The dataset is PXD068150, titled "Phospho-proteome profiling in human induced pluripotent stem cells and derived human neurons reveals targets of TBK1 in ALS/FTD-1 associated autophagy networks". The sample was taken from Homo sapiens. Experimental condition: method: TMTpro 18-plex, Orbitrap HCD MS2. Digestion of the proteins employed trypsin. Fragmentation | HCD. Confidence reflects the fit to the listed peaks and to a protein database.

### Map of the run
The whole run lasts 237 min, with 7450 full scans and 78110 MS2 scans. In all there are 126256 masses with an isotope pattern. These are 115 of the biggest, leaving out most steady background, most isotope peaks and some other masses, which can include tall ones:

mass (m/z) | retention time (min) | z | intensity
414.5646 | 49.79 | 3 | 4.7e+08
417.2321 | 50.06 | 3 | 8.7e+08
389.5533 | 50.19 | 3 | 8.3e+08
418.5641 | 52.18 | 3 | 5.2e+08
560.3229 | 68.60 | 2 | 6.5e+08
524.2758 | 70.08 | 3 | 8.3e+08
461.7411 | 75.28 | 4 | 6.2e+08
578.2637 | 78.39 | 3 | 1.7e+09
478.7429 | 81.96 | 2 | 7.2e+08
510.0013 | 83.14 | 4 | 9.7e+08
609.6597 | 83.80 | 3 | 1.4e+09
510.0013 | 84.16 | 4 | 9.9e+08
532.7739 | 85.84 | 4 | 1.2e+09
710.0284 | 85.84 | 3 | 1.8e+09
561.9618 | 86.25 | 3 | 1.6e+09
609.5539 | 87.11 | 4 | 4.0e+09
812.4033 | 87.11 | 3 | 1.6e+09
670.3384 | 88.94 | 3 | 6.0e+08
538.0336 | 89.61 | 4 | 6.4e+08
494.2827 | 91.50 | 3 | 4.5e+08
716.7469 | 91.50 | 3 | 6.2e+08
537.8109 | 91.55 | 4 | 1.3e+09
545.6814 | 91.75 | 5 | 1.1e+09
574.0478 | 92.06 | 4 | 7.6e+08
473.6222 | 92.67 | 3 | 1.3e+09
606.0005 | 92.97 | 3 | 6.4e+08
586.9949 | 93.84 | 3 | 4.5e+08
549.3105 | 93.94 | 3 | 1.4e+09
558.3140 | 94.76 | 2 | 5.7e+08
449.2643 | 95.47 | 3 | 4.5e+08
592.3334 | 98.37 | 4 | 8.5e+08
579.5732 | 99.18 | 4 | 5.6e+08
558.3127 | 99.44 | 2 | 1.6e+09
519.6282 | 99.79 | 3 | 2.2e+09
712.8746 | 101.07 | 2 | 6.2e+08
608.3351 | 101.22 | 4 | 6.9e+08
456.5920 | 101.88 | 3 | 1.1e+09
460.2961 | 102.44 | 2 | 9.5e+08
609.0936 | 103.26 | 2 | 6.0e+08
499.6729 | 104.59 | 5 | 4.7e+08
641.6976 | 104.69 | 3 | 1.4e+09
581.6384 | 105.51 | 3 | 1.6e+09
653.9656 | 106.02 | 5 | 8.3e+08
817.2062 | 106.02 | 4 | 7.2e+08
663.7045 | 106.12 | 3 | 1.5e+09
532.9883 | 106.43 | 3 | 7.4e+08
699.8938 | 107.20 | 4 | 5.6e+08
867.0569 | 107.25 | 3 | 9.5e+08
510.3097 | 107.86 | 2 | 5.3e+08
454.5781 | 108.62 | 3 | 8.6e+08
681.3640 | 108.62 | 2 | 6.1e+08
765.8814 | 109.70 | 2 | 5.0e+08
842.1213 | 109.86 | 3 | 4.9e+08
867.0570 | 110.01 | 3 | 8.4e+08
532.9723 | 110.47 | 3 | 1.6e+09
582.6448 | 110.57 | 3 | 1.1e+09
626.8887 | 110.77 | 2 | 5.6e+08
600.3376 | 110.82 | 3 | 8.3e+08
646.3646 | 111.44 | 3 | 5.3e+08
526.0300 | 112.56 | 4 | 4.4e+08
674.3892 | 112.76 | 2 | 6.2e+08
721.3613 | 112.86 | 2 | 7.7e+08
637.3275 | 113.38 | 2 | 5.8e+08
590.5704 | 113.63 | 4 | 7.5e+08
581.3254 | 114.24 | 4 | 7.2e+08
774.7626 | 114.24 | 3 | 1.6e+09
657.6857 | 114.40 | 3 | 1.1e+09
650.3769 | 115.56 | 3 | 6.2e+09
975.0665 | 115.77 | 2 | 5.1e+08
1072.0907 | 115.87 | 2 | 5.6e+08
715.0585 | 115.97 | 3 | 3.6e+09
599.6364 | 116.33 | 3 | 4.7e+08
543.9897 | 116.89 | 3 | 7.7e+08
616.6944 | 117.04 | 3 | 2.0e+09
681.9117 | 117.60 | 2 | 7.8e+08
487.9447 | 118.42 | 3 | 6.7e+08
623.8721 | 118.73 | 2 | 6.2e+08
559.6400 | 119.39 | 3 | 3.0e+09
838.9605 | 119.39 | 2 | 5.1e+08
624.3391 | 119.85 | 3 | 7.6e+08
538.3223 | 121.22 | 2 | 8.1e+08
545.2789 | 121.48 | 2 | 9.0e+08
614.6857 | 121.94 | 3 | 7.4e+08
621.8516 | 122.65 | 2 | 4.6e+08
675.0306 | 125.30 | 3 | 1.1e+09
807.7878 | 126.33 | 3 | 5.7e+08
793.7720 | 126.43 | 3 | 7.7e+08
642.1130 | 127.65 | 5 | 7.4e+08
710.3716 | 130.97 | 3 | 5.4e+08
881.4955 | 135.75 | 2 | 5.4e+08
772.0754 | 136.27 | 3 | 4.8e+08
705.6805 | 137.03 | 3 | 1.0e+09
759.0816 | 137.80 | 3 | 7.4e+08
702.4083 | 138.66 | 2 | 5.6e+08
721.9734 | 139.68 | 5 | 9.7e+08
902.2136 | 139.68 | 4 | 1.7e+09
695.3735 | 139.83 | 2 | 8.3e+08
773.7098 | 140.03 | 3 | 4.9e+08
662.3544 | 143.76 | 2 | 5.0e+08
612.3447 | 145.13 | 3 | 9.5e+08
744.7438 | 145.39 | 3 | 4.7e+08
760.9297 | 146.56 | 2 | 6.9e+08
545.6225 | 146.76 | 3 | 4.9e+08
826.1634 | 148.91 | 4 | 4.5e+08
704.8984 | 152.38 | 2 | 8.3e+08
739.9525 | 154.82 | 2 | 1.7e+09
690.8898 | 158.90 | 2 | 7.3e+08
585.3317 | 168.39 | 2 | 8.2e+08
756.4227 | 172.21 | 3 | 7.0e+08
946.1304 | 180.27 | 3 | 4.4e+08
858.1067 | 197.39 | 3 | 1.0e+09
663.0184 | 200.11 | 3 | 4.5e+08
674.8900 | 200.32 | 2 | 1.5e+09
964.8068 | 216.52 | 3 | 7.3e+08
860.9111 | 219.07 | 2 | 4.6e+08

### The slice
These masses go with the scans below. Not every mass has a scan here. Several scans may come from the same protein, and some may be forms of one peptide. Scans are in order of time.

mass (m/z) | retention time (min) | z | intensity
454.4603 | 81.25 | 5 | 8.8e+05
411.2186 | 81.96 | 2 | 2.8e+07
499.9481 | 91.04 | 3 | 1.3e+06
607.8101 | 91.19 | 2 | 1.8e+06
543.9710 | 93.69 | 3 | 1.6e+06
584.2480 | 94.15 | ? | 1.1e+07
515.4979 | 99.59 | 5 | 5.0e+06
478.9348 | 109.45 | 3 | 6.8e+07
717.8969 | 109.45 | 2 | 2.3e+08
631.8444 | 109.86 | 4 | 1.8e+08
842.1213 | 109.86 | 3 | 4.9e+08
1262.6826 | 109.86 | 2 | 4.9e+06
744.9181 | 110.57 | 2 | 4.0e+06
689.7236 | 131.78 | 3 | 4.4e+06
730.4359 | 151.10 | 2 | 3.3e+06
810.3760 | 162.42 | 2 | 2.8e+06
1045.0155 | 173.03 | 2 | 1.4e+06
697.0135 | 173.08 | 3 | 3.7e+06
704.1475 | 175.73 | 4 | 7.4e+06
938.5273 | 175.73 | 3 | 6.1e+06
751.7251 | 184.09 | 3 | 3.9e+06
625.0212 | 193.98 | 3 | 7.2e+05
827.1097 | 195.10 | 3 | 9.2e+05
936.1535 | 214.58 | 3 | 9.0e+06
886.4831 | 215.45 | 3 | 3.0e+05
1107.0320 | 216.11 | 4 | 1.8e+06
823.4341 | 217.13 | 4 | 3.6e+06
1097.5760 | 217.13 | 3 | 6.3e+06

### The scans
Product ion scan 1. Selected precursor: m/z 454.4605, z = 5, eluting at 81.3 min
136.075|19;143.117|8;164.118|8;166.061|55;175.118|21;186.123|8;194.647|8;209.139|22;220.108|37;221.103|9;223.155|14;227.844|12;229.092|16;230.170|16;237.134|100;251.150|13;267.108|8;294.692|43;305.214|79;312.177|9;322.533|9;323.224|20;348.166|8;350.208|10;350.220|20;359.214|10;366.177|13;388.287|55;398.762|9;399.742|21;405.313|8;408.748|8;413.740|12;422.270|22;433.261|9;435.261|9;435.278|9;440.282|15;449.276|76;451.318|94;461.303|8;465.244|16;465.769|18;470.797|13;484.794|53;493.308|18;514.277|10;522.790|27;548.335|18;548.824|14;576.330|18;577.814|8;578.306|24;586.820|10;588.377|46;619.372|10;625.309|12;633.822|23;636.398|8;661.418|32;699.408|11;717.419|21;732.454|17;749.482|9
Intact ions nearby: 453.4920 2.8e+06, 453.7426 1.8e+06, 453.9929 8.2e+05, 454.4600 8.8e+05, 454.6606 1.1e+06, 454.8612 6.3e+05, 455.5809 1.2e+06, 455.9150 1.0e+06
Fragment assignments: 209.139 is a2, 223.155 is HL-28 internal, 229.092 is NN internal, 237.134 is b2, 251.150 is HL internal, 267.108 is EH internal, 294.692 is y2(2+), 305.214 is intact tag, 350.208 is y3-18(2+), 350.220 is b3, 359.214 is y3(2+), 366.177 is HLD internal, 399.742 is y4-18(2+), 408.748 is y4(2+), 449.276 is b5(2+), 451.318 is y1, 465.244 is b4, 465.769 is y5(2+), 484.794 is b6(2+), 514.277 is y6-17(2+), 522.790 is y6(2+), 548.335 is DK(tmtpro) internal, 548.824 is b7(2+), 577.814 is y7-18(2+), 578.306 is y7-17(2+), 586.820 is y7(2+), 588.377 is y2, 619.372 is DK(tmtpro)A internal, 661.418 is LDK(tmtpro) internal, 699.408 is y3-18, 717.419 is y3, 732.454 is LDK(tmtpro)A internal
Peptide matches:
1) VHLDK(tmtpro)AQQNNVEHK(tmtpro) | 99%

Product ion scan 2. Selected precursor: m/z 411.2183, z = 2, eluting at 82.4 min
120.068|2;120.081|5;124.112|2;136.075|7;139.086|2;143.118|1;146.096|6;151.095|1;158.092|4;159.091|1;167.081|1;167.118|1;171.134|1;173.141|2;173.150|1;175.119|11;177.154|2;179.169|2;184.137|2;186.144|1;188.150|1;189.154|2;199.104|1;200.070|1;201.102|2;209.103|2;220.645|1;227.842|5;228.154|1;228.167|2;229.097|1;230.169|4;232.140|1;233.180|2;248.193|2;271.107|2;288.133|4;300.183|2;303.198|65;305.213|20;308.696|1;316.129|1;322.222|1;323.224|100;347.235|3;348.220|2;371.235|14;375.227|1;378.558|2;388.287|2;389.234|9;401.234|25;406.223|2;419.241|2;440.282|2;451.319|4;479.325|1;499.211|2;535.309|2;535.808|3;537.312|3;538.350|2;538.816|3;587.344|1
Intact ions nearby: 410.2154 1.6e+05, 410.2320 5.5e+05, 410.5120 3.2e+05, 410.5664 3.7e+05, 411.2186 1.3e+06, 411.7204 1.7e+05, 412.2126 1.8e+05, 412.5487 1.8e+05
Fragment assignments: no assignments
Peptide matches: not identified

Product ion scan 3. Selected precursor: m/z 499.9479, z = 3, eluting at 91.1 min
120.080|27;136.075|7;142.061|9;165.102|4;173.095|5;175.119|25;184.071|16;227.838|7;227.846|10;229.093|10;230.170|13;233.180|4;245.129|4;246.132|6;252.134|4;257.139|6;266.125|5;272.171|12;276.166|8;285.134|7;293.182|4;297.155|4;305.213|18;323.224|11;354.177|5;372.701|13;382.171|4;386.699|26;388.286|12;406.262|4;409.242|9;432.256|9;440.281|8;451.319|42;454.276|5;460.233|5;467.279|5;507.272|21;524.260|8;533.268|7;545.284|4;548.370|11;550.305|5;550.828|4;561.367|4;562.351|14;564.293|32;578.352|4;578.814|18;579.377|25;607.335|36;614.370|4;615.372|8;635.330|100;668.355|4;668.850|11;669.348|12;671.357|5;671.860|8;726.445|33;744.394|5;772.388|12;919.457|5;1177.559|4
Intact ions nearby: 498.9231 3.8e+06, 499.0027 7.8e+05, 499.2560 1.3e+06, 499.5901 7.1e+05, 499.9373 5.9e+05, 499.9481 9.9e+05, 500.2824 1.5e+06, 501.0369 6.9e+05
Fragment assignments: 120.080 is F immonium, 257.139 is HF-28 internal, 266.125 is GAH internal, 285.134 is HF internal, 305.213 is intact tag, 386.699 is b5(2+), 432.256 is y4(2+), 451.319 is y1, 460.233 is b6(2+), 507.272 is b2, 524.260 is b7(2+), 545.284 is y7-17(2+), 561.367 is y2-18, 562.351 is y2-17, 564.293 is b3, 579.377 is y2, 607.335 is a4, 635.330 is b4, 726.445 is y3, 744.394 is a5, 772.388 is b5, 919.457 is b6
Peptide matches:
1) (tmtpro)-SDGAHFQK(tmtpro) | 99%

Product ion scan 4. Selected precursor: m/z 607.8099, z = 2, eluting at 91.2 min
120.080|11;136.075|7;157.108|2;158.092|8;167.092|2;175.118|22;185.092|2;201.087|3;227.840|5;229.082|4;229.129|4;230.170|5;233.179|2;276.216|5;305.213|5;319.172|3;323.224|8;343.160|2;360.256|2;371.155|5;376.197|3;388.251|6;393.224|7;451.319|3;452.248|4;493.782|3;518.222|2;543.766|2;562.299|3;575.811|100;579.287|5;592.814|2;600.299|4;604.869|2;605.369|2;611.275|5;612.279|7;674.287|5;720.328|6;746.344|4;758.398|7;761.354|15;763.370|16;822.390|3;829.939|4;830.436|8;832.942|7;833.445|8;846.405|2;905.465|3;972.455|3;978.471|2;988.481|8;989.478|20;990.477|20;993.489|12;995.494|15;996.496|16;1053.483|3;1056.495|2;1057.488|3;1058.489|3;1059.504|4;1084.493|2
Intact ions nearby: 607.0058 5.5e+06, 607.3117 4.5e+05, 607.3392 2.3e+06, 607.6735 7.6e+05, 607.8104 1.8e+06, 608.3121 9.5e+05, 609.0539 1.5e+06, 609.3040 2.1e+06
Fragment assignments: 120.080 is F immonium, 157.108 is y1-18, 158.092 is y1-17, 175.118 is y1, 229.129 is y2-17, 305.213 is intact tag, 376.197 is y3-17, 393.224 is y3, 452.248 is b1, 575.811 is precursor-64(2+), 579.287 is y5, 746.344 is y7-17, 758.398 is b5-64, 763.370 is y7, 822.390 is b5, 905.465 is b6-64
Peptide matches:
1) (tmtpro)-M(ox)PSGEFAR | 98%

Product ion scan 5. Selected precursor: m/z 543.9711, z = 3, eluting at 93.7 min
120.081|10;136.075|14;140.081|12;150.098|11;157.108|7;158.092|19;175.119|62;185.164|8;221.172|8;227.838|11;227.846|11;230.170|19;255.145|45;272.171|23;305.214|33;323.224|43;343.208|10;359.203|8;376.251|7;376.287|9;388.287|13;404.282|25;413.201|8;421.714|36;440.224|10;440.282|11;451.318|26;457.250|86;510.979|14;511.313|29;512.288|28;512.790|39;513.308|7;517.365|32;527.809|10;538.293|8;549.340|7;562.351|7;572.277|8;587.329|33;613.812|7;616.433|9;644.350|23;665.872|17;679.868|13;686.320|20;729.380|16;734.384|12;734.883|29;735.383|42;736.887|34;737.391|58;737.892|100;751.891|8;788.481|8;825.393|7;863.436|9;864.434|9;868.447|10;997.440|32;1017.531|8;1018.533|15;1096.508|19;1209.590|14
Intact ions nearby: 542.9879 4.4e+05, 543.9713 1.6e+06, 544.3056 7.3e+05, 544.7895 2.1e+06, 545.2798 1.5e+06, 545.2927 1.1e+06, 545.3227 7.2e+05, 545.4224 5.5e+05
Fragment assignments: 157.108 is y1-18, 158.092 is y1-17, 175.119 is y1, 255.145 is y2-17, 272.171 is y2, 305.214 is intact tag, 343.208 is y3, 376.287 is a1, 404.282 is b1, 413.201 is y7-17(2+), 421.714 is y7(2+), 440.224 is y4-17, 457.250 is y4, 517.365 is b2, 538.293 is precursor-17(3+), 572.277 is y5, 587.329 is b8(2+), 613.812 is y11(2+), 616.433 is b3, 644.350 is b9(2+), 679.868 is b10(2+), 686.320 is y6, 788.481 is b5, 825.393 is y7-17, 997.440 is y9-17, 1096.508 is y10-17, 1209.590 is y11-17
Peptide matches:
1) (tmtpro)-VLVGDRNDNAPR | 99%

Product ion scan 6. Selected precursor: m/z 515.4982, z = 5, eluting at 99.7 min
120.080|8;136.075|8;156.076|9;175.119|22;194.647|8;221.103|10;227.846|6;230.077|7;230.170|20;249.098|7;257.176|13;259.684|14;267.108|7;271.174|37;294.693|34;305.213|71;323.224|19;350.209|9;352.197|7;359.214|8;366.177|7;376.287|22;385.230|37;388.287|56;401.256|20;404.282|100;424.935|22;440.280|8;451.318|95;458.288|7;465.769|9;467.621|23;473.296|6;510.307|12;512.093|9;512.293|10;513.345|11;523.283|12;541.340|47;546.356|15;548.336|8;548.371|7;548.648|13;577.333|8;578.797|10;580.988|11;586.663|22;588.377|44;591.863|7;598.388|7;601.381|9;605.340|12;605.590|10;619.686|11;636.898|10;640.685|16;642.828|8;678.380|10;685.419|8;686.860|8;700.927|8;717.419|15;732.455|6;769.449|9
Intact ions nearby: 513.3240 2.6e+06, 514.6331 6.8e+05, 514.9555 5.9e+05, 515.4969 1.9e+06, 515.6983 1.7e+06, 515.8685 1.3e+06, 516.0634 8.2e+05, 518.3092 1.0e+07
Against scan 1, this peptide measures about 305.19 Da heavier. The peaks in common include scan 1's y1, y2, y2(2+), y3, y3(2+) and y5(2+).
Fragment assignments: 230.077 is N(deam)N internal, 249.098 is EH-18 internal, 267.108 is EH internal, 271.174 is b2(2+), 294.693 is y2(2+), 305.213 is intact tag, 350.209 is y3-18(2+), 359.214 is y3(2+), 366.177 is HLD internal, 376.287 is a1, 385.230 is b4(2+), 401.256 is b5(3+), 404.282 is b1, 424.935 is b6(3+), 451.318 is y1, 465.769 is y5(2+), 467.621 is b7(3+), 510.307 is b8(3+), 512.093 is precursor-17(5+), 512.293 is precursor-17(5+)+i, 513.345 is a2, 523.283 is y6(2+), 541.340 is b2, 548.336 is DK(tmtpro) internal, 548.648 is b9(3+), 578.797 is y7-17(2+), 586.663 is b10(3+), 588.377 is y2, 601.381 is b5(2+), 619.686 is b11(3+), 636.898 is b6(2+), 640.685 is y11(3+), 642.828 is y8-17(2+), 678.380 is y12(3+), 686.860 is y9(2+), 700.927 is b7(2+), 717.419 is y3, 732.455 is LDK(tmtpro)A internal, 769.449 is b4
Peptide matches:
1) (tmtpro)-VHLDK(tmtpro)AQQN(deam)NVEHK(tmtpro) | 85%
2) (tmtpro)-VHLDK(tmtpro)AQQNN(deam)VEHK(tmtpro) | 10%

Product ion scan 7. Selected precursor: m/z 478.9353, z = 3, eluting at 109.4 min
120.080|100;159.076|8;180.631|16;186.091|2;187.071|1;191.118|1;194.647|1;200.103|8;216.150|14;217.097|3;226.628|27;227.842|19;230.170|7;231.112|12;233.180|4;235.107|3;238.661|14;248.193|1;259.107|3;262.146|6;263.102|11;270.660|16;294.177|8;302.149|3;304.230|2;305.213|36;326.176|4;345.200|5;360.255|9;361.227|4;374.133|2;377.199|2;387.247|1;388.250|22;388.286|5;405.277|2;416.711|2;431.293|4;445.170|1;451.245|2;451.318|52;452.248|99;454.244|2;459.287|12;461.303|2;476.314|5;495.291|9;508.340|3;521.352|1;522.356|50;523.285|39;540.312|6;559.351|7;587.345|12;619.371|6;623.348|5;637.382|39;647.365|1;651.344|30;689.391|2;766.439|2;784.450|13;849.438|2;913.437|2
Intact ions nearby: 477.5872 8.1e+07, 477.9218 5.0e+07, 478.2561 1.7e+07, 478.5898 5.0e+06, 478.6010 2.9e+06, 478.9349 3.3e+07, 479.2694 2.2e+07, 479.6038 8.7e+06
Fragment assignments: 120.080 is F immonium, 159.076 is DA-28 internal, 187.071 is DA internal, 200.103 is AQ internal, 235.107 is FD-28 internal, 263.102 is FD internal, 305.213 is intact tag, 451.318 is y1, 452.248 is b1, 459.287 is b2-64, 495.291 is a2, 522.356 is y2, 523.285 is b2, 587.345 is b3-64, 619.371 is y3-18, 623.348 is a3, 637.382 is y3, 651.344 is b3, 766.439 is y4-18, 784.450 is y4, 849.438 is b5-64, 913.437 is b5
Peptide matches:
1) (tmtpro)-M(ox)AQFDAK(tmtpro) | 99%

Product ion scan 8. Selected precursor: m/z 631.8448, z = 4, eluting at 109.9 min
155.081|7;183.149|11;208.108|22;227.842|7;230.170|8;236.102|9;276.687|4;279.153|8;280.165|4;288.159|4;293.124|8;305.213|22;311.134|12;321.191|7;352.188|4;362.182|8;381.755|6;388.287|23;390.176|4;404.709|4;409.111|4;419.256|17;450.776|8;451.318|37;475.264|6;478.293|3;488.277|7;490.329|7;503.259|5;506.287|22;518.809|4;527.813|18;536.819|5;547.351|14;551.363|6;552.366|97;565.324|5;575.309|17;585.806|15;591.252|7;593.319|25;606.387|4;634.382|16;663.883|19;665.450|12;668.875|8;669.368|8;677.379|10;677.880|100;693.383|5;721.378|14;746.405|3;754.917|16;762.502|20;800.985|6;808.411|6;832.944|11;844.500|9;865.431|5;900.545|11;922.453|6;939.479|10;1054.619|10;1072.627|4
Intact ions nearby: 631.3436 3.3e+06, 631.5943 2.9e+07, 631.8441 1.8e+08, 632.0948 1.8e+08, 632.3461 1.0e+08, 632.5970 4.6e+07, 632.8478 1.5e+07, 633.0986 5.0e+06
Fragment assignments: 155.081 is PG internal, 276.687 is y2(2+), 305.213 is intact tag, 381.755 is y4(2+), 409.111 is PGSS(ph) internal, 419.256 is b1, 451.318 is y1, 478.293 is a2, 488.277 is b2-18, 490.329 is GK(tmtpro) internal, 506.287 is b2, 536.819 is y8-98(2+), 547.351 is GGK(tmtpro) internal, 552.366 is y2, 565.324 is a3, 575.309 is b3-18, 585.806 is y8(2+), 593.319 is b3, 634.382 is SGGK(tmtpro) internal, 665.450 is y3, 668.875 is b8-18(2+), 669.368 is b8-17(2+), 677.880 is b8(2+), 693.383 is a4, 721.378 is b4, 746.405 is b10-17(2+), 754.917 is b10(2+), 762.502 is y4, 808.411 is b5, 832.944 is b12-98(2+), 865.431 is b6, 922.453 is b7, 1072.627 is y8-98
Peptide matches:
1) (tmtpro)-NSSQSGGK(tmtpro)PGSS(ph)PITK(tmtpro) | 80%
2) (tmtpro)-NSSQSGGK(tmtpro)PGS(ph)SPITK(tmtpro) | 15%

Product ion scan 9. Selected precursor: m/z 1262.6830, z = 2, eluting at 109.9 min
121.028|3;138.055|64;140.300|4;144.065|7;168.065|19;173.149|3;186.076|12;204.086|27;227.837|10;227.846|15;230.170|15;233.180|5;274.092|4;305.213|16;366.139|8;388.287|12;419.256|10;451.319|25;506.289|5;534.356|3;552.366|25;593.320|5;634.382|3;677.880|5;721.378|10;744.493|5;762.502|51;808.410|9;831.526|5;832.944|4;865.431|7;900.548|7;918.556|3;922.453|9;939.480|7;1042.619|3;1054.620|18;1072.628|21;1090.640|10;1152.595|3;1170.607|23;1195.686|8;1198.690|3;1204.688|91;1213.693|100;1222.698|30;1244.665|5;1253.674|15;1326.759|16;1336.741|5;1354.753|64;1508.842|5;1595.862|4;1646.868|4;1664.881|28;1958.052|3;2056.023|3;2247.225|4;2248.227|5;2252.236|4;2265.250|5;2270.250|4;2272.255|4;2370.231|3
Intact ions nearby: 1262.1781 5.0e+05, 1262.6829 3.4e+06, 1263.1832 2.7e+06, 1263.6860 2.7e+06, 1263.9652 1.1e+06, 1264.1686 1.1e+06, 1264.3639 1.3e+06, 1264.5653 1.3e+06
Fragment assignments: 305.213 is intact tag, 419.256 is b1, 451.319 is y1, 506.289 is b2, 534.356 is y2-18, 552.366 is y2, 593.320 is b3, 634.382 is SGGK(tmtpro) internal, 677.880 is b8(2+), 721.378 is b4, 744.493 is y4-18, 762.502 is y4, 808.410 is b5, 831.526 is y5-98, 832.944 is b12-98(2+), 865.431 is b6, 918.556 is y6-98, 922.453 is b7, 1072.628 is y8-98, 1152.595 is y8-18, 1170.607 is y8, 1213.693 is precursor-98(2+), 1253.674 is precursor-18(2+), 1326.759 is a8, 1336.741 is b8-18, 1354.753 is b8, 1595.862 is b11, 1664.881 is b12-98, 2056.023 is b15-18
Peptide matches:
1) (tmtpro)-NSSQSGGK(tmtpro)PGSS(ph)PITK(tmtpro) | 99%

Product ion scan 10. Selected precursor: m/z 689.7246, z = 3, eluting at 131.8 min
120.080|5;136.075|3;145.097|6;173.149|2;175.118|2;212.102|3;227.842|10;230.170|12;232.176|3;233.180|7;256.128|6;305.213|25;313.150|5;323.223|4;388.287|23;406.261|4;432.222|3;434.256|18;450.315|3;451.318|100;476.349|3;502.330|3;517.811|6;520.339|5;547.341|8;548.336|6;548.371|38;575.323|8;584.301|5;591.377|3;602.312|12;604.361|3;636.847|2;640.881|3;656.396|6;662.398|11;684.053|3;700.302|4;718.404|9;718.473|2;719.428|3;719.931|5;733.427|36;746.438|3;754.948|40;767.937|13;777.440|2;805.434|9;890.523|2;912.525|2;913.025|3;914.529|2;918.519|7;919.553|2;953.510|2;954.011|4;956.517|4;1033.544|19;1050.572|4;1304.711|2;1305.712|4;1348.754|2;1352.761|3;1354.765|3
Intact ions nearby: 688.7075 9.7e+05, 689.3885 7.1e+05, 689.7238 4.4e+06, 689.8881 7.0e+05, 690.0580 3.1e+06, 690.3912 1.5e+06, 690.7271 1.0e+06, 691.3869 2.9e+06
Fragment assignments: 305.213 is intact tag, 406.261 is a1, 434.256 is b1, 451.318 is y1, 517.811 is y3(2+), 520.339 is DK(tmtpro)-28 internal, 547.341 is b2, 548.336 is DK(tmtpro) internal, 575.323 is y4(2+), 584.301 is y2-18, 602.312 is y2, 604.361 is b3, 684.053 is precursor-17(3+), 718.404 is b4, 733.427 is b8(2+), 777.440 is a5, 805.434 is b5, 890.523 is a6, 918.519 is b6, 1033.544 is b7
Peptide matches:
1) (tmtpro)-ELGNSLDK(tmtpro)C(triox)K(tmtpro) | 90%

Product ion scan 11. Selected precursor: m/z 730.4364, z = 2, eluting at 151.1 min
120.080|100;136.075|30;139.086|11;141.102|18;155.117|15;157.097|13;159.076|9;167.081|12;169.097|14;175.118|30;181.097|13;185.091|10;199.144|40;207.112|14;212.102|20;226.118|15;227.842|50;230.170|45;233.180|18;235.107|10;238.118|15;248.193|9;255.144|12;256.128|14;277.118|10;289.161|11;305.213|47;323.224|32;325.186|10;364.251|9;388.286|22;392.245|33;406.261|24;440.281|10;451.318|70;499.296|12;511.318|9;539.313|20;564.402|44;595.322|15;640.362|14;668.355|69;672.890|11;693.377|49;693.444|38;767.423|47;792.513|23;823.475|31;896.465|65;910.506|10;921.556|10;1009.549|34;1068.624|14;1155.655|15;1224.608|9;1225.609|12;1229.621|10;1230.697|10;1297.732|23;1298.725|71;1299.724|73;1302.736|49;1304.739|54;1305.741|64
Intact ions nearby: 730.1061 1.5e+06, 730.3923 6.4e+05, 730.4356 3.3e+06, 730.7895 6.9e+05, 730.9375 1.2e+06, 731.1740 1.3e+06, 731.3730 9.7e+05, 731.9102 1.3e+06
Fragment assignments: 120.080 is F immonium, 305.213 is intact tag, 364.251 is a1, 392.245 is b1, 451.318 is y1, 511.318 is a2, 539.313 is b2, 564.402 is y2, 640.362 is a3, 668.355 is b3, 693.444 is y3, 767.423 is b4, 792.513 is y4, 896.465 is b5, 921.556 is y5, 1009.549 is b6, 1068.624 is y6
Peptide matches:
1) (tmtpro)-SFEVELK(tmtpro) | 99%

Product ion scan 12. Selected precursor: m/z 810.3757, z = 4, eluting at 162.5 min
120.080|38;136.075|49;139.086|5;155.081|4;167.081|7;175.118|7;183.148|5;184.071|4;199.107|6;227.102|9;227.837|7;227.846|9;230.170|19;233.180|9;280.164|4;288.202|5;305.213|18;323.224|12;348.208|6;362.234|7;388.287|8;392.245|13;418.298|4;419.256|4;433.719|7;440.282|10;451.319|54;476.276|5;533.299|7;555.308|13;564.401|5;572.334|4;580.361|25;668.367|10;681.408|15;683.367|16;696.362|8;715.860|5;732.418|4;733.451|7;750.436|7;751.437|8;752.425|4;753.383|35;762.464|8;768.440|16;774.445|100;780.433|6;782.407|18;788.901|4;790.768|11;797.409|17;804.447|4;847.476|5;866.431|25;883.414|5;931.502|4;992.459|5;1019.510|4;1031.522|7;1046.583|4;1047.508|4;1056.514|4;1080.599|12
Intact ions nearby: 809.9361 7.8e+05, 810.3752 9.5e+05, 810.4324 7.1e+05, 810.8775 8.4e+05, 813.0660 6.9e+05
Fragment assignments: 136.075 is Y immonium, 305.213 is intact tag, 392.245 is b1, 451.319 is y1, 555.308 is b2, 580.361 is y2, 681.408 is y3, 683.367 is b3, 750.436 is y4-18, 768.440 is y4, 797.409 is b4, 847.476 is y12(2+), 866.431 is b5-98, 931.502 is y5, 992.459 is b15-98(2+)
Peptide matches:
1) (tmtpro)-SYQNS(ph)PSS(ph)DDGIRPLPEYSTEK(tmtpro) | 50%
2) (tmtpro)-SYQNS(ph)PS(ph)SDDGIRPLPEYSTEK(tmtpro) | 50%

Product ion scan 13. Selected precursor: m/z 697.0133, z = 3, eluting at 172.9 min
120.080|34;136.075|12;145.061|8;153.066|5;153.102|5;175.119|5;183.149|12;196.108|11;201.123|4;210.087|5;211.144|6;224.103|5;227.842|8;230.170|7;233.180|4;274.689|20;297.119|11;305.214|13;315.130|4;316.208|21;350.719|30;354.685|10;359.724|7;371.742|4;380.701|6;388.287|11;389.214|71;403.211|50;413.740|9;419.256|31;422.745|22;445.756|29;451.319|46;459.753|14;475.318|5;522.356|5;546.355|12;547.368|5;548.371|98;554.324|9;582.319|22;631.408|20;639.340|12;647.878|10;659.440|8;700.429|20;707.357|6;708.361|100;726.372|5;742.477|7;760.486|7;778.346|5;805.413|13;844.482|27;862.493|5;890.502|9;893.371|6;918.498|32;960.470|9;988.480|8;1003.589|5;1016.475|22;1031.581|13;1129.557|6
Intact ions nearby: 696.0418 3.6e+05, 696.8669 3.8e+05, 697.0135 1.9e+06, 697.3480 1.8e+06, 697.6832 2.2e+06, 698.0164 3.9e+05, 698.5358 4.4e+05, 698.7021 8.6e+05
Fragment assignments: 136.075 is Y immonium, 145.061 is SG internal, 183.149 is PL-28 internal, 201.123 is IS internal, 211.144 is PL internal, 274.689 is y2(2+), 305.214 is intact tag, 316.208 is y3-98(2+), 359.724 is y4-98(2+), 419.256 is b1, 451.319 is y1, 548.371 is y2, 554.324 is a2, 582.319 is b2, 631.408 is y3-98, 639.340 is b3, 708.361 is b4-98, 805.413 is b5-98, 862.493 is y6-98, 918.498 is b6-98, 960.470 is y6, 988.480 is a6, 1016.475 is b6, 1031.581 is b7-98, 1129.557 is b7
Peptide matches:
1) (tmtpro)-NYGS(ph)PLISGST(ph)PK(tmtpro) | 98%

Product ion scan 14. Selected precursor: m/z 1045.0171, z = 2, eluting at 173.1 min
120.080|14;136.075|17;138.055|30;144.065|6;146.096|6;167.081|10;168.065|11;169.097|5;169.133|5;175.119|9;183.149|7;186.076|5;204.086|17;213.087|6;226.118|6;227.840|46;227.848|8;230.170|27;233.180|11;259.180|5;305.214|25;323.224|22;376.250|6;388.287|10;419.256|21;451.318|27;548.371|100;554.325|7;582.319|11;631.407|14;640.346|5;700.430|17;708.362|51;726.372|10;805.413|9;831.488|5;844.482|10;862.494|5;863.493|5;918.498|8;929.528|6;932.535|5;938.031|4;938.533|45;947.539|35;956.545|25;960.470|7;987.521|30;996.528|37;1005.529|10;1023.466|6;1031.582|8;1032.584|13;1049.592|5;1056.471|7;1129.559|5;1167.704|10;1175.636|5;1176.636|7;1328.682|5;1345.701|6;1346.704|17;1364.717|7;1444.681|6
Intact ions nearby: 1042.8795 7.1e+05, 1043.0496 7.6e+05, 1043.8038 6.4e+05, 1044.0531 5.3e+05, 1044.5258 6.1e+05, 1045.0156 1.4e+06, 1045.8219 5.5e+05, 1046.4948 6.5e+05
The same neutral mass as scan 13, at another charge and at about the same time. Shared peaks include that scan's b1, b2, b7, y1, y2 and y6.
Fragment assignments: 136.075 is Y immonium, 305.214 is intact tag, 419.256 is b1, 451.318 is y1, 548.371 is y2, 554.325 is a2, 582.319 is b2, 631.407 is y3-98, 708.362 is b4-98, 805.413 is b5-98, 862.494 is y6-98, 918.498 is b6-98, 960.470 is y6, 1031.582 is b7-98, 1129.559 is b7, 1175.636 is b9-98, 1176.636 is b9-98+i
Peptide matches:
1) (tmtpro)-NYGS(ph)PLISGST(ph)PK(tmtpro) | 95%

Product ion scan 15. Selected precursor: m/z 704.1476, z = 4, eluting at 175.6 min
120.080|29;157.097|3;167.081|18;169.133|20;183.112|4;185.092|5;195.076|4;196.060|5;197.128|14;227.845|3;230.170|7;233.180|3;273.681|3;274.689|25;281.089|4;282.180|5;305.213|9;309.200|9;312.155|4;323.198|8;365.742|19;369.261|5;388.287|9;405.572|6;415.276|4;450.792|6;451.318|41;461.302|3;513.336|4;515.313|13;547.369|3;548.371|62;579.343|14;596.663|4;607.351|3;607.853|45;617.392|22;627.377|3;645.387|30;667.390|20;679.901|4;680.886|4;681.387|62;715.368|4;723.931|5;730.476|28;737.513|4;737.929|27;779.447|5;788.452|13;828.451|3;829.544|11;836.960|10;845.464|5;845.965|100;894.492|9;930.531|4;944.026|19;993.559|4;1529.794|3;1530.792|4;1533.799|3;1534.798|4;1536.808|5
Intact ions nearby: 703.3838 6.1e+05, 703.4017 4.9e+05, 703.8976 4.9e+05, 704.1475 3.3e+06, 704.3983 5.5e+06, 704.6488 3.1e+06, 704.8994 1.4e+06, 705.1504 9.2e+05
Fragment assignments: 120.080 is F immonium, 169.133 is PV-28 internal, 197.128 is PV internal, 274.689 is y2(2+), 281.089 is LS(ph) internal, 305.213 is intact tag, 309.200 is y3-98(2+), 312.155 is DPV internal, 365.742 is y4-98(2+), 369.261 is b1(2+), 415.276 is y5-98(2+), 450.792 is b2(2+), 451.318 is y1, 513.336 is y7-98(2+), 515.313 is b3(2+), 548.371 is y2, 579.343 is b4(2+), 607.853 is b5(2+), 617.392 is y3-98, 681.387 is b6(2+), 715.368 is y3, 730.476 is y4-98, 737.513 is b1, 737.929 is b7(2+), 779.447 is b8-18(2+), 788.452 is b8(2+), 828.451 is y4, 829.544 is y5-98, 836.960 is b9-18(2+), 845.965 is b9(2+), 894.492 is b10(2+), 944.026 is b11(2+), 993.559 is b12(2+)
Peptide matches:
1) (tmtpro)-K(tmtpro)YEQGFITDPVVLS(ph)PK(tmtpro) | 99%

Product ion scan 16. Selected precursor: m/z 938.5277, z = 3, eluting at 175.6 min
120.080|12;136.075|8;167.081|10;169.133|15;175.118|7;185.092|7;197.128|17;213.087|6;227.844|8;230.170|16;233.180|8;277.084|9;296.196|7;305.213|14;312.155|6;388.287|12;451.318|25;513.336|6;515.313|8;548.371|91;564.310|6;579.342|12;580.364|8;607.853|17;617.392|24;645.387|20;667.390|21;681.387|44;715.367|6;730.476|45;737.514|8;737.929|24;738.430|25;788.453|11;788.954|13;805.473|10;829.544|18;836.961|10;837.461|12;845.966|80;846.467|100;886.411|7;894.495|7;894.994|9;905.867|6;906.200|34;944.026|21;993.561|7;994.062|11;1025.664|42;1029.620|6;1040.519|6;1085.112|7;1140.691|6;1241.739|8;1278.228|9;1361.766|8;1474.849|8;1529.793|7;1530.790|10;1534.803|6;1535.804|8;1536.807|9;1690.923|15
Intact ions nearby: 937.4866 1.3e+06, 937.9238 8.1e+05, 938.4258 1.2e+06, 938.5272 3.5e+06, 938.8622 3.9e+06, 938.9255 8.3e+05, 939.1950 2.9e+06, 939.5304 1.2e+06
The same neutral mass as scan 15, in a different charge state and at about the same time. Recurring here: scan 15's b8(2+), b9(2+), b10(2+), b11(2+), b12(2+), y1, y2 and y3.
Fragment assignments: 120.080 is F immonium, 136.075 is Y immonium, 169.133 is PV-28 internal, 185.092 is DP-28 internal, 197.128 is PV internal, 213.087 is DP internal, 296.196 is PVV internal, 305.213 is intact tag, 312.155 is DPV internal, 451.318 is y1, 513.336 is y7-98(2+), 515.313 is b3(2+), 548.371 is y2, 579.342 is b4(2+), 607.853 is b5(2+), 617.392 is y3-98, 681.387 is b6(2+), 715.367 is y3, 730.476 is y4-98, 737.514 is b1, 737.929 is b7(2+), 738.430 is b7(2+)+i, 788.453 is b8(2+), 788.954 is b8(2+)+i, 829.544 is y5-98, 836.961 is b9-18(2+), 837.461 is b9-18(2+)+i, 845.966 is b9(2+), 846.467 is b9(2+)+i, 894.495 is b10(2+), 894.994 is b10(2+)+i, 905.867 is precursor-98(3+), 944.026 is b11(2+), 993.561 is b12(2+), 994.062 is b12(2+)+i, 1025.664 is y7-98, 1029.620 is b3, 1140.691 is y8-98, 1241.739 is y9-98, 1361.766 is b6, 1474.849 is b7, 1690.923 is b9
Peptide matches:
1) (tmtpro)-K(tmtpro)YEQGFITDPVVLS(ph)PK(tmtpro) | 99%

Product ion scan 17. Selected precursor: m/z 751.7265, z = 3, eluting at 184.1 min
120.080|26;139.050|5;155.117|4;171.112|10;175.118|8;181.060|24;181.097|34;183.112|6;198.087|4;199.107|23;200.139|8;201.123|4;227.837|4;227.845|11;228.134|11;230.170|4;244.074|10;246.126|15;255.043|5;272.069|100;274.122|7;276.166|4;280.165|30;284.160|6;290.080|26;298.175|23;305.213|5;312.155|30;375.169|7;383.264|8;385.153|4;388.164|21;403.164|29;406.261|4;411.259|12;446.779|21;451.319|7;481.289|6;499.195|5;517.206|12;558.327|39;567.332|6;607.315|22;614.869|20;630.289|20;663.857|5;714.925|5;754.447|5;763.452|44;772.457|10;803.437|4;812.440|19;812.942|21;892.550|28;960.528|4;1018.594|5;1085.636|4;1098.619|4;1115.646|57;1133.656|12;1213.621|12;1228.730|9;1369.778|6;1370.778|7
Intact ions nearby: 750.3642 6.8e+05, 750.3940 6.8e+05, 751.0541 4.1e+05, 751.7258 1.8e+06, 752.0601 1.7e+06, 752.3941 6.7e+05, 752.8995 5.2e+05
Fragment assignments: 171.112 is PT-28 internal, 175.118 is y1, 181.097 is PT-18 internal, 183.112 is TV-18 internal, 199.107 is PT internal, 200.139 is IN-28 internal, 201.123 is TV internal, 228.134 is IN internal, 246.126 is C(cam)I-28 internal, 272.069 is b2-18, 274.122 is C(cam)I internal, 276.166 is y2, 280.165 is PTV-18 internal, 290.080 is b2, 298.175 is PTV internal, 305.213 is intact tag, 375.169 is a3, 385.153 is b3-18, 388.164 is C(cam)IN internal, 403.164 is b3, 411.259 is LPTV internal, 446.779 is y5(2+), 481.289 is y6-98(2+), 499.195 is b4-18, 517.206 is b4, 558.327 is y8-98(2+), 607.315 is y8(2+), 614.869 is y9-98(2+), 630.289 is b5, 663.857 is y9(2+), 714.925 is y11-98(2+), 763.452 is y12-98(2+), 803.437 is y12-18(2+), 812.440 is y12(2+), 812.942 is y12(2+)+i, 892.550 is y5, 1018.594 is y7-98, 1115.646 is y8-98, 1213.621 is y8, 1228.730 is y9-98
Peptide matches:
1) (ac)-SC(cam)INLPTVLPGS(ph)PSK(tmtpro)TR | 99%

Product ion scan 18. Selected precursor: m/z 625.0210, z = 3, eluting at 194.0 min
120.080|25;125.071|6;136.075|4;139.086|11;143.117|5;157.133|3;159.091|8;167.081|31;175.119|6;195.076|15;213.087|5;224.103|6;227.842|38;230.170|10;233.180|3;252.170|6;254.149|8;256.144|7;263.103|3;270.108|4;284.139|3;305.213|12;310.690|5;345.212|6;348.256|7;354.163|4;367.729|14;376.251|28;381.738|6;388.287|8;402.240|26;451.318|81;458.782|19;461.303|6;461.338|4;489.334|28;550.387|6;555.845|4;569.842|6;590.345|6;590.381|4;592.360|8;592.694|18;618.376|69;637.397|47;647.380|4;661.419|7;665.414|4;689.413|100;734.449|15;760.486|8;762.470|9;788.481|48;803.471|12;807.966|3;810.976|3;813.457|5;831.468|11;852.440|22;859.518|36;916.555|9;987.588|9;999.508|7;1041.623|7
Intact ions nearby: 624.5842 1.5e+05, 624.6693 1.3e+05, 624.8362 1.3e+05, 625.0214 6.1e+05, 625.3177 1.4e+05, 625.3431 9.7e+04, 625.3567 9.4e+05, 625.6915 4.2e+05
Fragment assignments: 159.091 is W immonium, 256.144 is PW-28 internal, 284.139 is PW internal, 305.213 is intact tag, 310.690 is y2-17(2+), 348.256 is a1, 367.729 is y3(2+), 376.251 is b1, 402.240 is y4-98(2+), 451.318 is y1, 458.782 is y5-98(2+), 461.338 is a2, 489.334 is b2, 590.381 is a3, 592.360 is precursor-98(3+), 618.376 is b3, 637.397 is y2, 661.419 is a4, 689.413 is b4, 734.449 is y3, 760.486 is a5, 788.481 is b5, 803.471 is y4-98, 859.518 is b6, 916.555 is y5-98, 987.588 is y6-98, 1041.623 is b8-98
Peptide matches:
1) (tmtpro)-AIEAVAIS(ph)PWK(tmtpro) | 99%

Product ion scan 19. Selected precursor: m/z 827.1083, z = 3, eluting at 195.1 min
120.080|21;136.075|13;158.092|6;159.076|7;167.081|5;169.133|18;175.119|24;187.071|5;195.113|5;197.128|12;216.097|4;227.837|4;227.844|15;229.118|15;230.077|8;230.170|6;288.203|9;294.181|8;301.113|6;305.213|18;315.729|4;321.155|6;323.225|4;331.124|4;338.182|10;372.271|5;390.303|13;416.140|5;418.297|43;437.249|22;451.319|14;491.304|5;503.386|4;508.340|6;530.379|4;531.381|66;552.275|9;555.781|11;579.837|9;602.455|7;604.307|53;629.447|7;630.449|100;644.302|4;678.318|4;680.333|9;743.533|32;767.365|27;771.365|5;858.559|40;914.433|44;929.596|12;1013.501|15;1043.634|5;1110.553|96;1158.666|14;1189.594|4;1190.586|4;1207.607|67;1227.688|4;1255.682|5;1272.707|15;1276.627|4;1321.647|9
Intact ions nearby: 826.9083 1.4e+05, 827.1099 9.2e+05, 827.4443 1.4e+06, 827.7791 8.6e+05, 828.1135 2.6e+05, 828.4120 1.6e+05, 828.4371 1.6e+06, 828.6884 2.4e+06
Fragment assignments: 120.080 is F immonium, 136.075 is Y immonium, 158.092 is y1-17, 159.076 is DA-28 internal, 169.133 is PV-28 internal, 175.119 is y1, 187.071 is DA internal, 195.113 is PP internal, 197.128 is PV internal, 216.097 is SQ internal, 229.118 is ID internal, 230.077 is ND internal, 294.181 is PPV internal, 301.113 is DAN internal, 305.213 is intact tag, 321.155 is y2-17, 331.124 is SQD internal, 338.182 is y2, 390.303 is a1, 416.140 is DAND internal, 418.297 is b1, 437.249 is y3, 503.386 is a2, 531.381 is b2, 552.275 is y4, 555.781 is y9(2+), 602.455 is a3, 604.307 is y10(2+), 630.449 is b3, 680.333 is y5, 743.533 is b4, 767.365 is y6, 858.559 is b5, 914.433 is y7, 929.596 is b6, 1013.501 is y8, 1043.634 is b7, 1110.553 is y9, 1158.666 is b8, 1189.594 is y10-18, 1190.586 is y10-17, 1207.607 is y10, 1255.682 is b9-17, 1272.707 is b9, 1321.647 is y11
Peptide matches:
1) (tmtpro)-ILVIDANDNPPVFSQDVYR | 99%

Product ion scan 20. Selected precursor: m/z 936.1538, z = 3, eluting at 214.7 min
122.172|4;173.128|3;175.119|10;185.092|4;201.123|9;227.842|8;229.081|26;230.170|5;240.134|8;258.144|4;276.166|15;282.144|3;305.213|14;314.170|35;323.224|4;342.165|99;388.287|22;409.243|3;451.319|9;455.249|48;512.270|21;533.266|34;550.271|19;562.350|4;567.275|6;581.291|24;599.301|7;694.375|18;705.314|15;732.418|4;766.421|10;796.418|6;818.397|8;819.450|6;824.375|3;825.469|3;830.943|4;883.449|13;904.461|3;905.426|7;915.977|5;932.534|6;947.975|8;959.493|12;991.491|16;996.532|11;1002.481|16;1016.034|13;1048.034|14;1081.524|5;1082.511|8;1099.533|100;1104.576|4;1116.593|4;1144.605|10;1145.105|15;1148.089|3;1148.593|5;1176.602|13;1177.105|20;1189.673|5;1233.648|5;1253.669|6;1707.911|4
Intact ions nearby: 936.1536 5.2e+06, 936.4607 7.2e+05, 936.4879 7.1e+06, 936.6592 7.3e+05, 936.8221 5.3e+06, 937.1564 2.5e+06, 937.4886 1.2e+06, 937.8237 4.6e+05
Fragment assignments: 173.128 is SI-28 internal, 175.119 is y1, 185.092 is PS internal, 201.123 is SI internal, 229.081 is b2, 240.134 is LGS-18 internal, 258.144 is LGS internal, 276.166 is y2, 282.144 is PPS internal, 305.213 is intact tag, 314.170 is a3, 342.165 is b3, 455.249 is b4, 512.270 is b5, 533.266 is y4, 550.271 is y10(2+), 562.350 is EK(tmtpro) internal, 567.275 is PPSLGD internal, 581.291 is b6-18, 599.301 is b6, 694.375 is b7-18, 705.314 is y6, 766.421 is y11(2+), 796.418 is SM(ox)EK(tmtpro) internal, 818.397 is y7, 825.469 is b8, 830.943 is y12(2+), 904.461 is y13(2+), 905.426 is y8, 915.977 is y14-64(2+), 947.975 is y14(2+), 959.493 is y15-64(2+), 991.491 is y15(2+), 1002.481 is y9, 1016.034 is y16-64(2+), 1048.034 is y16(2+), 1081.524 is y10-18, 1082.511 is y10-17, 1099.533 is y10, 1104.576 is y17(2+), 1144.605 is y19-64(2+), 1145.105 is y19-64(2+)+i, 1148.089 is y18(2+), 1148.593 is y18(2+)+i, 1176.602 is y19(2+), 1177.105 is y19(2+)+i, 1707.911 is b13
Peptide matches:
1) (ac)-ADLLGSILSSM(ox)EK(tmtpro)PPSLGDQETR | 99%

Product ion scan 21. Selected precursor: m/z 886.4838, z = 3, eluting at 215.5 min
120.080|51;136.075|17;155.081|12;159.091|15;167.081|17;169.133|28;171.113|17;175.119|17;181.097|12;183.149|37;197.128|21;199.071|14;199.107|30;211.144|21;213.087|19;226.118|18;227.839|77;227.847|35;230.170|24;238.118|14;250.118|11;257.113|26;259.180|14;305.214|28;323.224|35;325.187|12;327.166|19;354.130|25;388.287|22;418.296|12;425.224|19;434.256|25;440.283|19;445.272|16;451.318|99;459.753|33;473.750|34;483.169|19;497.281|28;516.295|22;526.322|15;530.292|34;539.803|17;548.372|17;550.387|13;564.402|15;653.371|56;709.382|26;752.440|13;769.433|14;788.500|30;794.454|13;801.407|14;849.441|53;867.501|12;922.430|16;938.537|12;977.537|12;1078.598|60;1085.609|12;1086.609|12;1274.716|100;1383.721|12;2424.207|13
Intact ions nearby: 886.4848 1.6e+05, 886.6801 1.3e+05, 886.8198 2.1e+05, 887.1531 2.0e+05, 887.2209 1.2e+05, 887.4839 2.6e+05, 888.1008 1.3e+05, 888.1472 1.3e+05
Fragment assignments: 120.080 is F immonium, 175.119 is y1, 305.214 is intact tag, 325.187 is QVP internal, 327.166 is PTQ internal, 434.256 is b1, 539.803 is y10(2+), 653.371 is y6, 709.382 is b3, 752.440 is y7, 849.441 is b5-98, 1078.598 is y10, 1274.716 is y12, 1383.721 is b9
Peptide matches:
1) (tmtpro)-EFQAS(ph)PLLLPVPTQVPQPVGR | 90%

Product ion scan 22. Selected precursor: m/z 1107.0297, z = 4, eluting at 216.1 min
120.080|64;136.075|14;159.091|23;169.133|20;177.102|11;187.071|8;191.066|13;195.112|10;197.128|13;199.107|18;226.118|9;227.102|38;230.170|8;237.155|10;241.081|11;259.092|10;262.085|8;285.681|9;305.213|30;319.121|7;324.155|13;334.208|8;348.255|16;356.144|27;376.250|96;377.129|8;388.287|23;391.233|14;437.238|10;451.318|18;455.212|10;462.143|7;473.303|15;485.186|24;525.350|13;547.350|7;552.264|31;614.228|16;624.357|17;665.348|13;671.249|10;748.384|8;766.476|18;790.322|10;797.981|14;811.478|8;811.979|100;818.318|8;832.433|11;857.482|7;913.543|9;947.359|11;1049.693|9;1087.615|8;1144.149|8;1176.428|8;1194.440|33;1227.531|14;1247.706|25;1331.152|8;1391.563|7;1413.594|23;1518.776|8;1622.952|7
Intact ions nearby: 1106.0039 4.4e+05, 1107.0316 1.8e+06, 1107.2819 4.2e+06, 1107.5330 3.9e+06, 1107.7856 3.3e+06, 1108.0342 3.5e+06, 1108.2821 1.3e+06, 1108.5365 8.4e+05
Fragment assignments: 120.080 is F immonium, 136.075 is Y immonium, 159.091 is W immonium, 169.133 is PV-28 internal, 187.071 is DA internal, 191.066 is y2, 195.112 is PP internal, 197.128 is PV internal, 199.107 is PE-28 internal, 227.102 is PE internal, 241.081 is EE-18 internal, 259.092 is EE internal, 262.085 is TC(cam) internal, 305.213 is intact tag, 324.155 is PPE internal, 348.255 is a1, 356.144 is PEE internal, 376.250 is b1, 377.129 is y4, 391.233 is PPPV internal, 437.238 is PPEI internal, 455.212 is PEID internal, 462.143 is C(cam)WD internal, 473.303 is b2, 485.186 is PEEE internal, 547.350 is NK(tmtpro) internal, 552.264 is PPEID internal, 614.228 is PEEEE internal, 665.348 is PPEIDI internal, 671.249 is PEEEEG internal, 766.476 is b5, 811.979 is b9(2+), 857.482 is FYNK(tmtpro) internal, 913.543 is b6, 1087.615 is b14(2+), 1144.149 is b15(2+), 1176.428 is y11-18, 1194.440 is y11, 1622.952 is b9
Peptide matches:
1) (tmtpro)-APPPVFYNK(tmtpro)PPEIDITC(cam)WDADPVPEEEEGFEGGD | 90%

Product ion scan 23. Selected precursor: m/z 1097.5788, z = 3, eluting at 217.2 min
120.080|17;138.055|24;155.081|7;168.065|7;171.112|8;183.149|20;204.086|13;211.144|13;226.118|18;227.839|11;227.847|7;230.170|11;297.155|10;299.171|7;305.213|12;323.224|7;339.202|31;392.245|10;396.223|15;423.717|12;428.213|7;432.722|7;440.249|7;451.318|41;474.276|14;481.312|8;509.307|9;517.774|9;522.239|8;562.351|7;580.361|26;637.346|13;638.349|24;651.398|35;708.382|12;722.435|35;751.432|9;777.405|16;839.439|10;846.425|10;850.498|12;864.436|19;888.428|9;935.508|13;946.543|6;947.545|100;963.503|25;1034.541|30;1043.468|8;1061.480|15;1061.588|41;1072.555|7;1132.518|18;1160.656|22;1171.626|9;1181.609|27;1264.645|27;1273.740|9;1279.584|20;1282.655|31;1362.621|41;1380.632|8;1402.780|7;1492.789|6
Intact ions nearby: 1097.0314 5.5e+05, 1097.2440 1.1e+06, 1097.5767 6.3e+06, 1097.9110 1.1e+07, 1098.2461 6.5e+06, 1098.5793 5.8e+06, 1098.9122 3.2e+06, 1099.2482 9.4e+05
Fragment assignments: 120.080 is F immonium, 171.112 is VA internal, 183.149 is PL-28 internal, 211.144 is PL internal, 226.118 is PQ internal, 297.155 is PQA internal, 299.171 is LQG internal, 305.213 is intact tag, 339.202 is PLQ internal, 392.245 is b1, 396.223 is PLQG internal, 428.213 is QGLE internal, 440.249 is TPLQ internal, 451.318 is y1, 474.276 is y6(2+), 509.307 is PLQGL internal, 562.351 is y2-18, 580.361 is y2, 637.346 is b4, 638.349 is PLQGLE internal, 651.398 is y3, 708.382 is b5, 722.435 is y4, 777.405 is b6-98, 850.498 is y5, 864.436 is b7-98, 947.545 is y6, 963.503 is b8-98, 1034.541 is b9-98, 1043.468 is b8-18, 1061.480 is b8, 1061.588 is y7, 1132.518 is b9, 1160.656 is y8, 1181.609 is b10-98, 1273.740 is y9, 1279.584 is b10, 1282.655 is b11-98, 1362.621 is b11-18, 1380.632 is b11, 1402.780 is y10, 1492.789 is b13-98
Peptide matches:
1) (tmtpro)-SSGTAS(ph)SVAFTPLQGLEIVNPQAAEK(tmtpro) | 95%
2) (tmtpro)-SSGTASS(ph)VAFTPLQGLEIVNPQAAEK(tmtpro) | 5%

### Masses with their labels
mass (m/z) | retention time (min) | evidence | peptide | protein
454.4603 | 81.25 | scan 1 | VHLDK(tmtpro)AQQNNVEHK(tmtpro) | RPS7
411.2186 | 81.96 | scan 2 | unlabelled | -
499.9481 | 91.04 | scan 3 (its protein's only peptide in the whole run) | (tmtpro)-SDGAHFQK(tmtpro) | IFT27 (rests on one peptide)
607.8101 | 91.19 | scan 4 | (tmtpro)-M(ox)PSGEFAR | PCNA
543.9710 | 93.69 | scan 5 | (tmtpro)-VLVGDRNDNAPR | PCDHGB7 (or a close relative)
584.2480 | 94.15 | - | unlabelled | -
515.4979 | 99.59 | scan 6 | (tmtpro)-VHLDK(tmtpro)AQQN(deam)NVEHK(tmtpro) (site uncertain) | RPS7
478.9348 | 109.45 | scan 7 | (tmtpro)-M(ox)AQFDAK(tmtpro) | EEF1G
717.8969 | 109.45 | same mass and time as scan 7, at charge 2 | (tmtpro)-M(ox)AQFDAK(tmtpro) | EEF1G
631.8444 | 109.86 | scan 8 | (tmtpro)-NSSQSGGK(tmtpro)PGSS(ph)PITK(tmtpro) (site uncertain) | MED1
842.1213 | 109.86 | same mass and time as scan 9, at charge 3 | (tmtpro)-NSSQSGGK(tmtpro)PGSS(ph)PITK(tmtpro) | MED1
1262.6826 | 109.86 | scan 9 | (tmtpro)-NSSQSGGK(tmtpro)PGSS(ph)PITK(tmtpro) | MED1
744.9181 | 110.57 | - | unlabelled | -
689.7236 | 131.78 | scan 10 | (tmtpro)-ELGNSLDK(tmtpro)C(triox)K(tmtpro) | PRPF31
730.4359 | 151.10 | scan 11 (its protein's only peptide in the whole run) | (tmtpro)-SFEVELK(tmtpro) | KLHL7 (rests on one peptide)
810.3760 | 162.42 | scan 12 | (tmtpro)-SYQNS(ph)PSS(ph)DDGIRPLPEYSTEK(tmtpro) (site uncertain) | MED1
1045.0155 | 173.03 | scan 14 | (tmtpro)-NYGS(ph)PLISGST(ph)PK(tmtpro) | MED1
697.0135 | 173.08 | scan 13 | (tmtpro)-NYGS(ph)PLISGST(ph)PK(tmtpro) | MED1
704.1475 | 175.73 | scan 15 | (tmtpro)-K(tmtpro)YEQGFITDPVVLS(ph)PK(tmtpro) | IMPDH2
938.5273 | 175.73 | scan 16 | (tmtpro)-K(tmtpro)YEQGFITDPVVLS(ph)PK(tmtpro) | IMPDH2
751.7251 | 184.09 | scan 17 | (ac)-SC(cam)INLPTVLPGS(ph)PSK(tmtpro)TR | TK1
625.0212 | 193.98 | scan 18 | (tmtpro)-AIEAVAIS(ph)PWK(tmtpro) | RNPEP
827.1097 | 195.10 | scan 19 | (tmtpro)-ILVIDANDNPPVFSQDVYR | PCDHGB7
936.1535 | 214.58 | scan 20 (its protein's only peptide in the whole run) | (ac)-ADLLGSILSSM(ox)EK(tmtpro)PPSLGDQETR | SPAG7 (rests on one peptide)
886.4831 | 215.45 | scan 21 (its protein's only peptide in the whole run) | (tmtpro)-EFQAS(ph)PLLLPVPTQVPQPVGR | CCDC22 (rests on one peptide)
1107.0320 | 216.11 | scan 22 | (tmtpro)-APPPVFYNK(tmtpro)PPEIDITC(cam)WDADPVPEEEEGFEGGD | DBN1
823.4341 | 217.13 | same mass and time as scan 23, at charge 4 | (tmtpro)-SSGTAS(ph)SVAFTPLQGLEIVNPQAAEK(tmtpro) (site uncertain) | PRPF31
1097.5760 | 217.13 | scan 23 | (tmtpro)-SSGTAS(ph)SVAFTPLQGLEIVNPQAAEK(tmtpro) (site uncertain) | PRPF31

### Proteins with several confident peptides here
- Scans 5 and 19: 2 peptides of Protocadherin gamma-B7 (PCDHGB7, Q9Y5F8). These scans cover residues 230-248 and 550-561 of its 929 residues. 1 of the peptides could also come from a close relative.
- Scans 8, 9, 12, 13 and 14: 3 peptides of Mediator of RNA polymerase II transcription subunit 1 (MED1, Q15648). These scans cover residues 1145-1160, 1430-1442 and 1475-1496 of its 1581 residues.
- Scans 10 and 23: 2 peptides of U4/U6 small nuclear ribonucleoprotein Prp31 (PRPF31, Q8WWY3). These scans cover residues 141-150 and 445-470 of its 499 residues.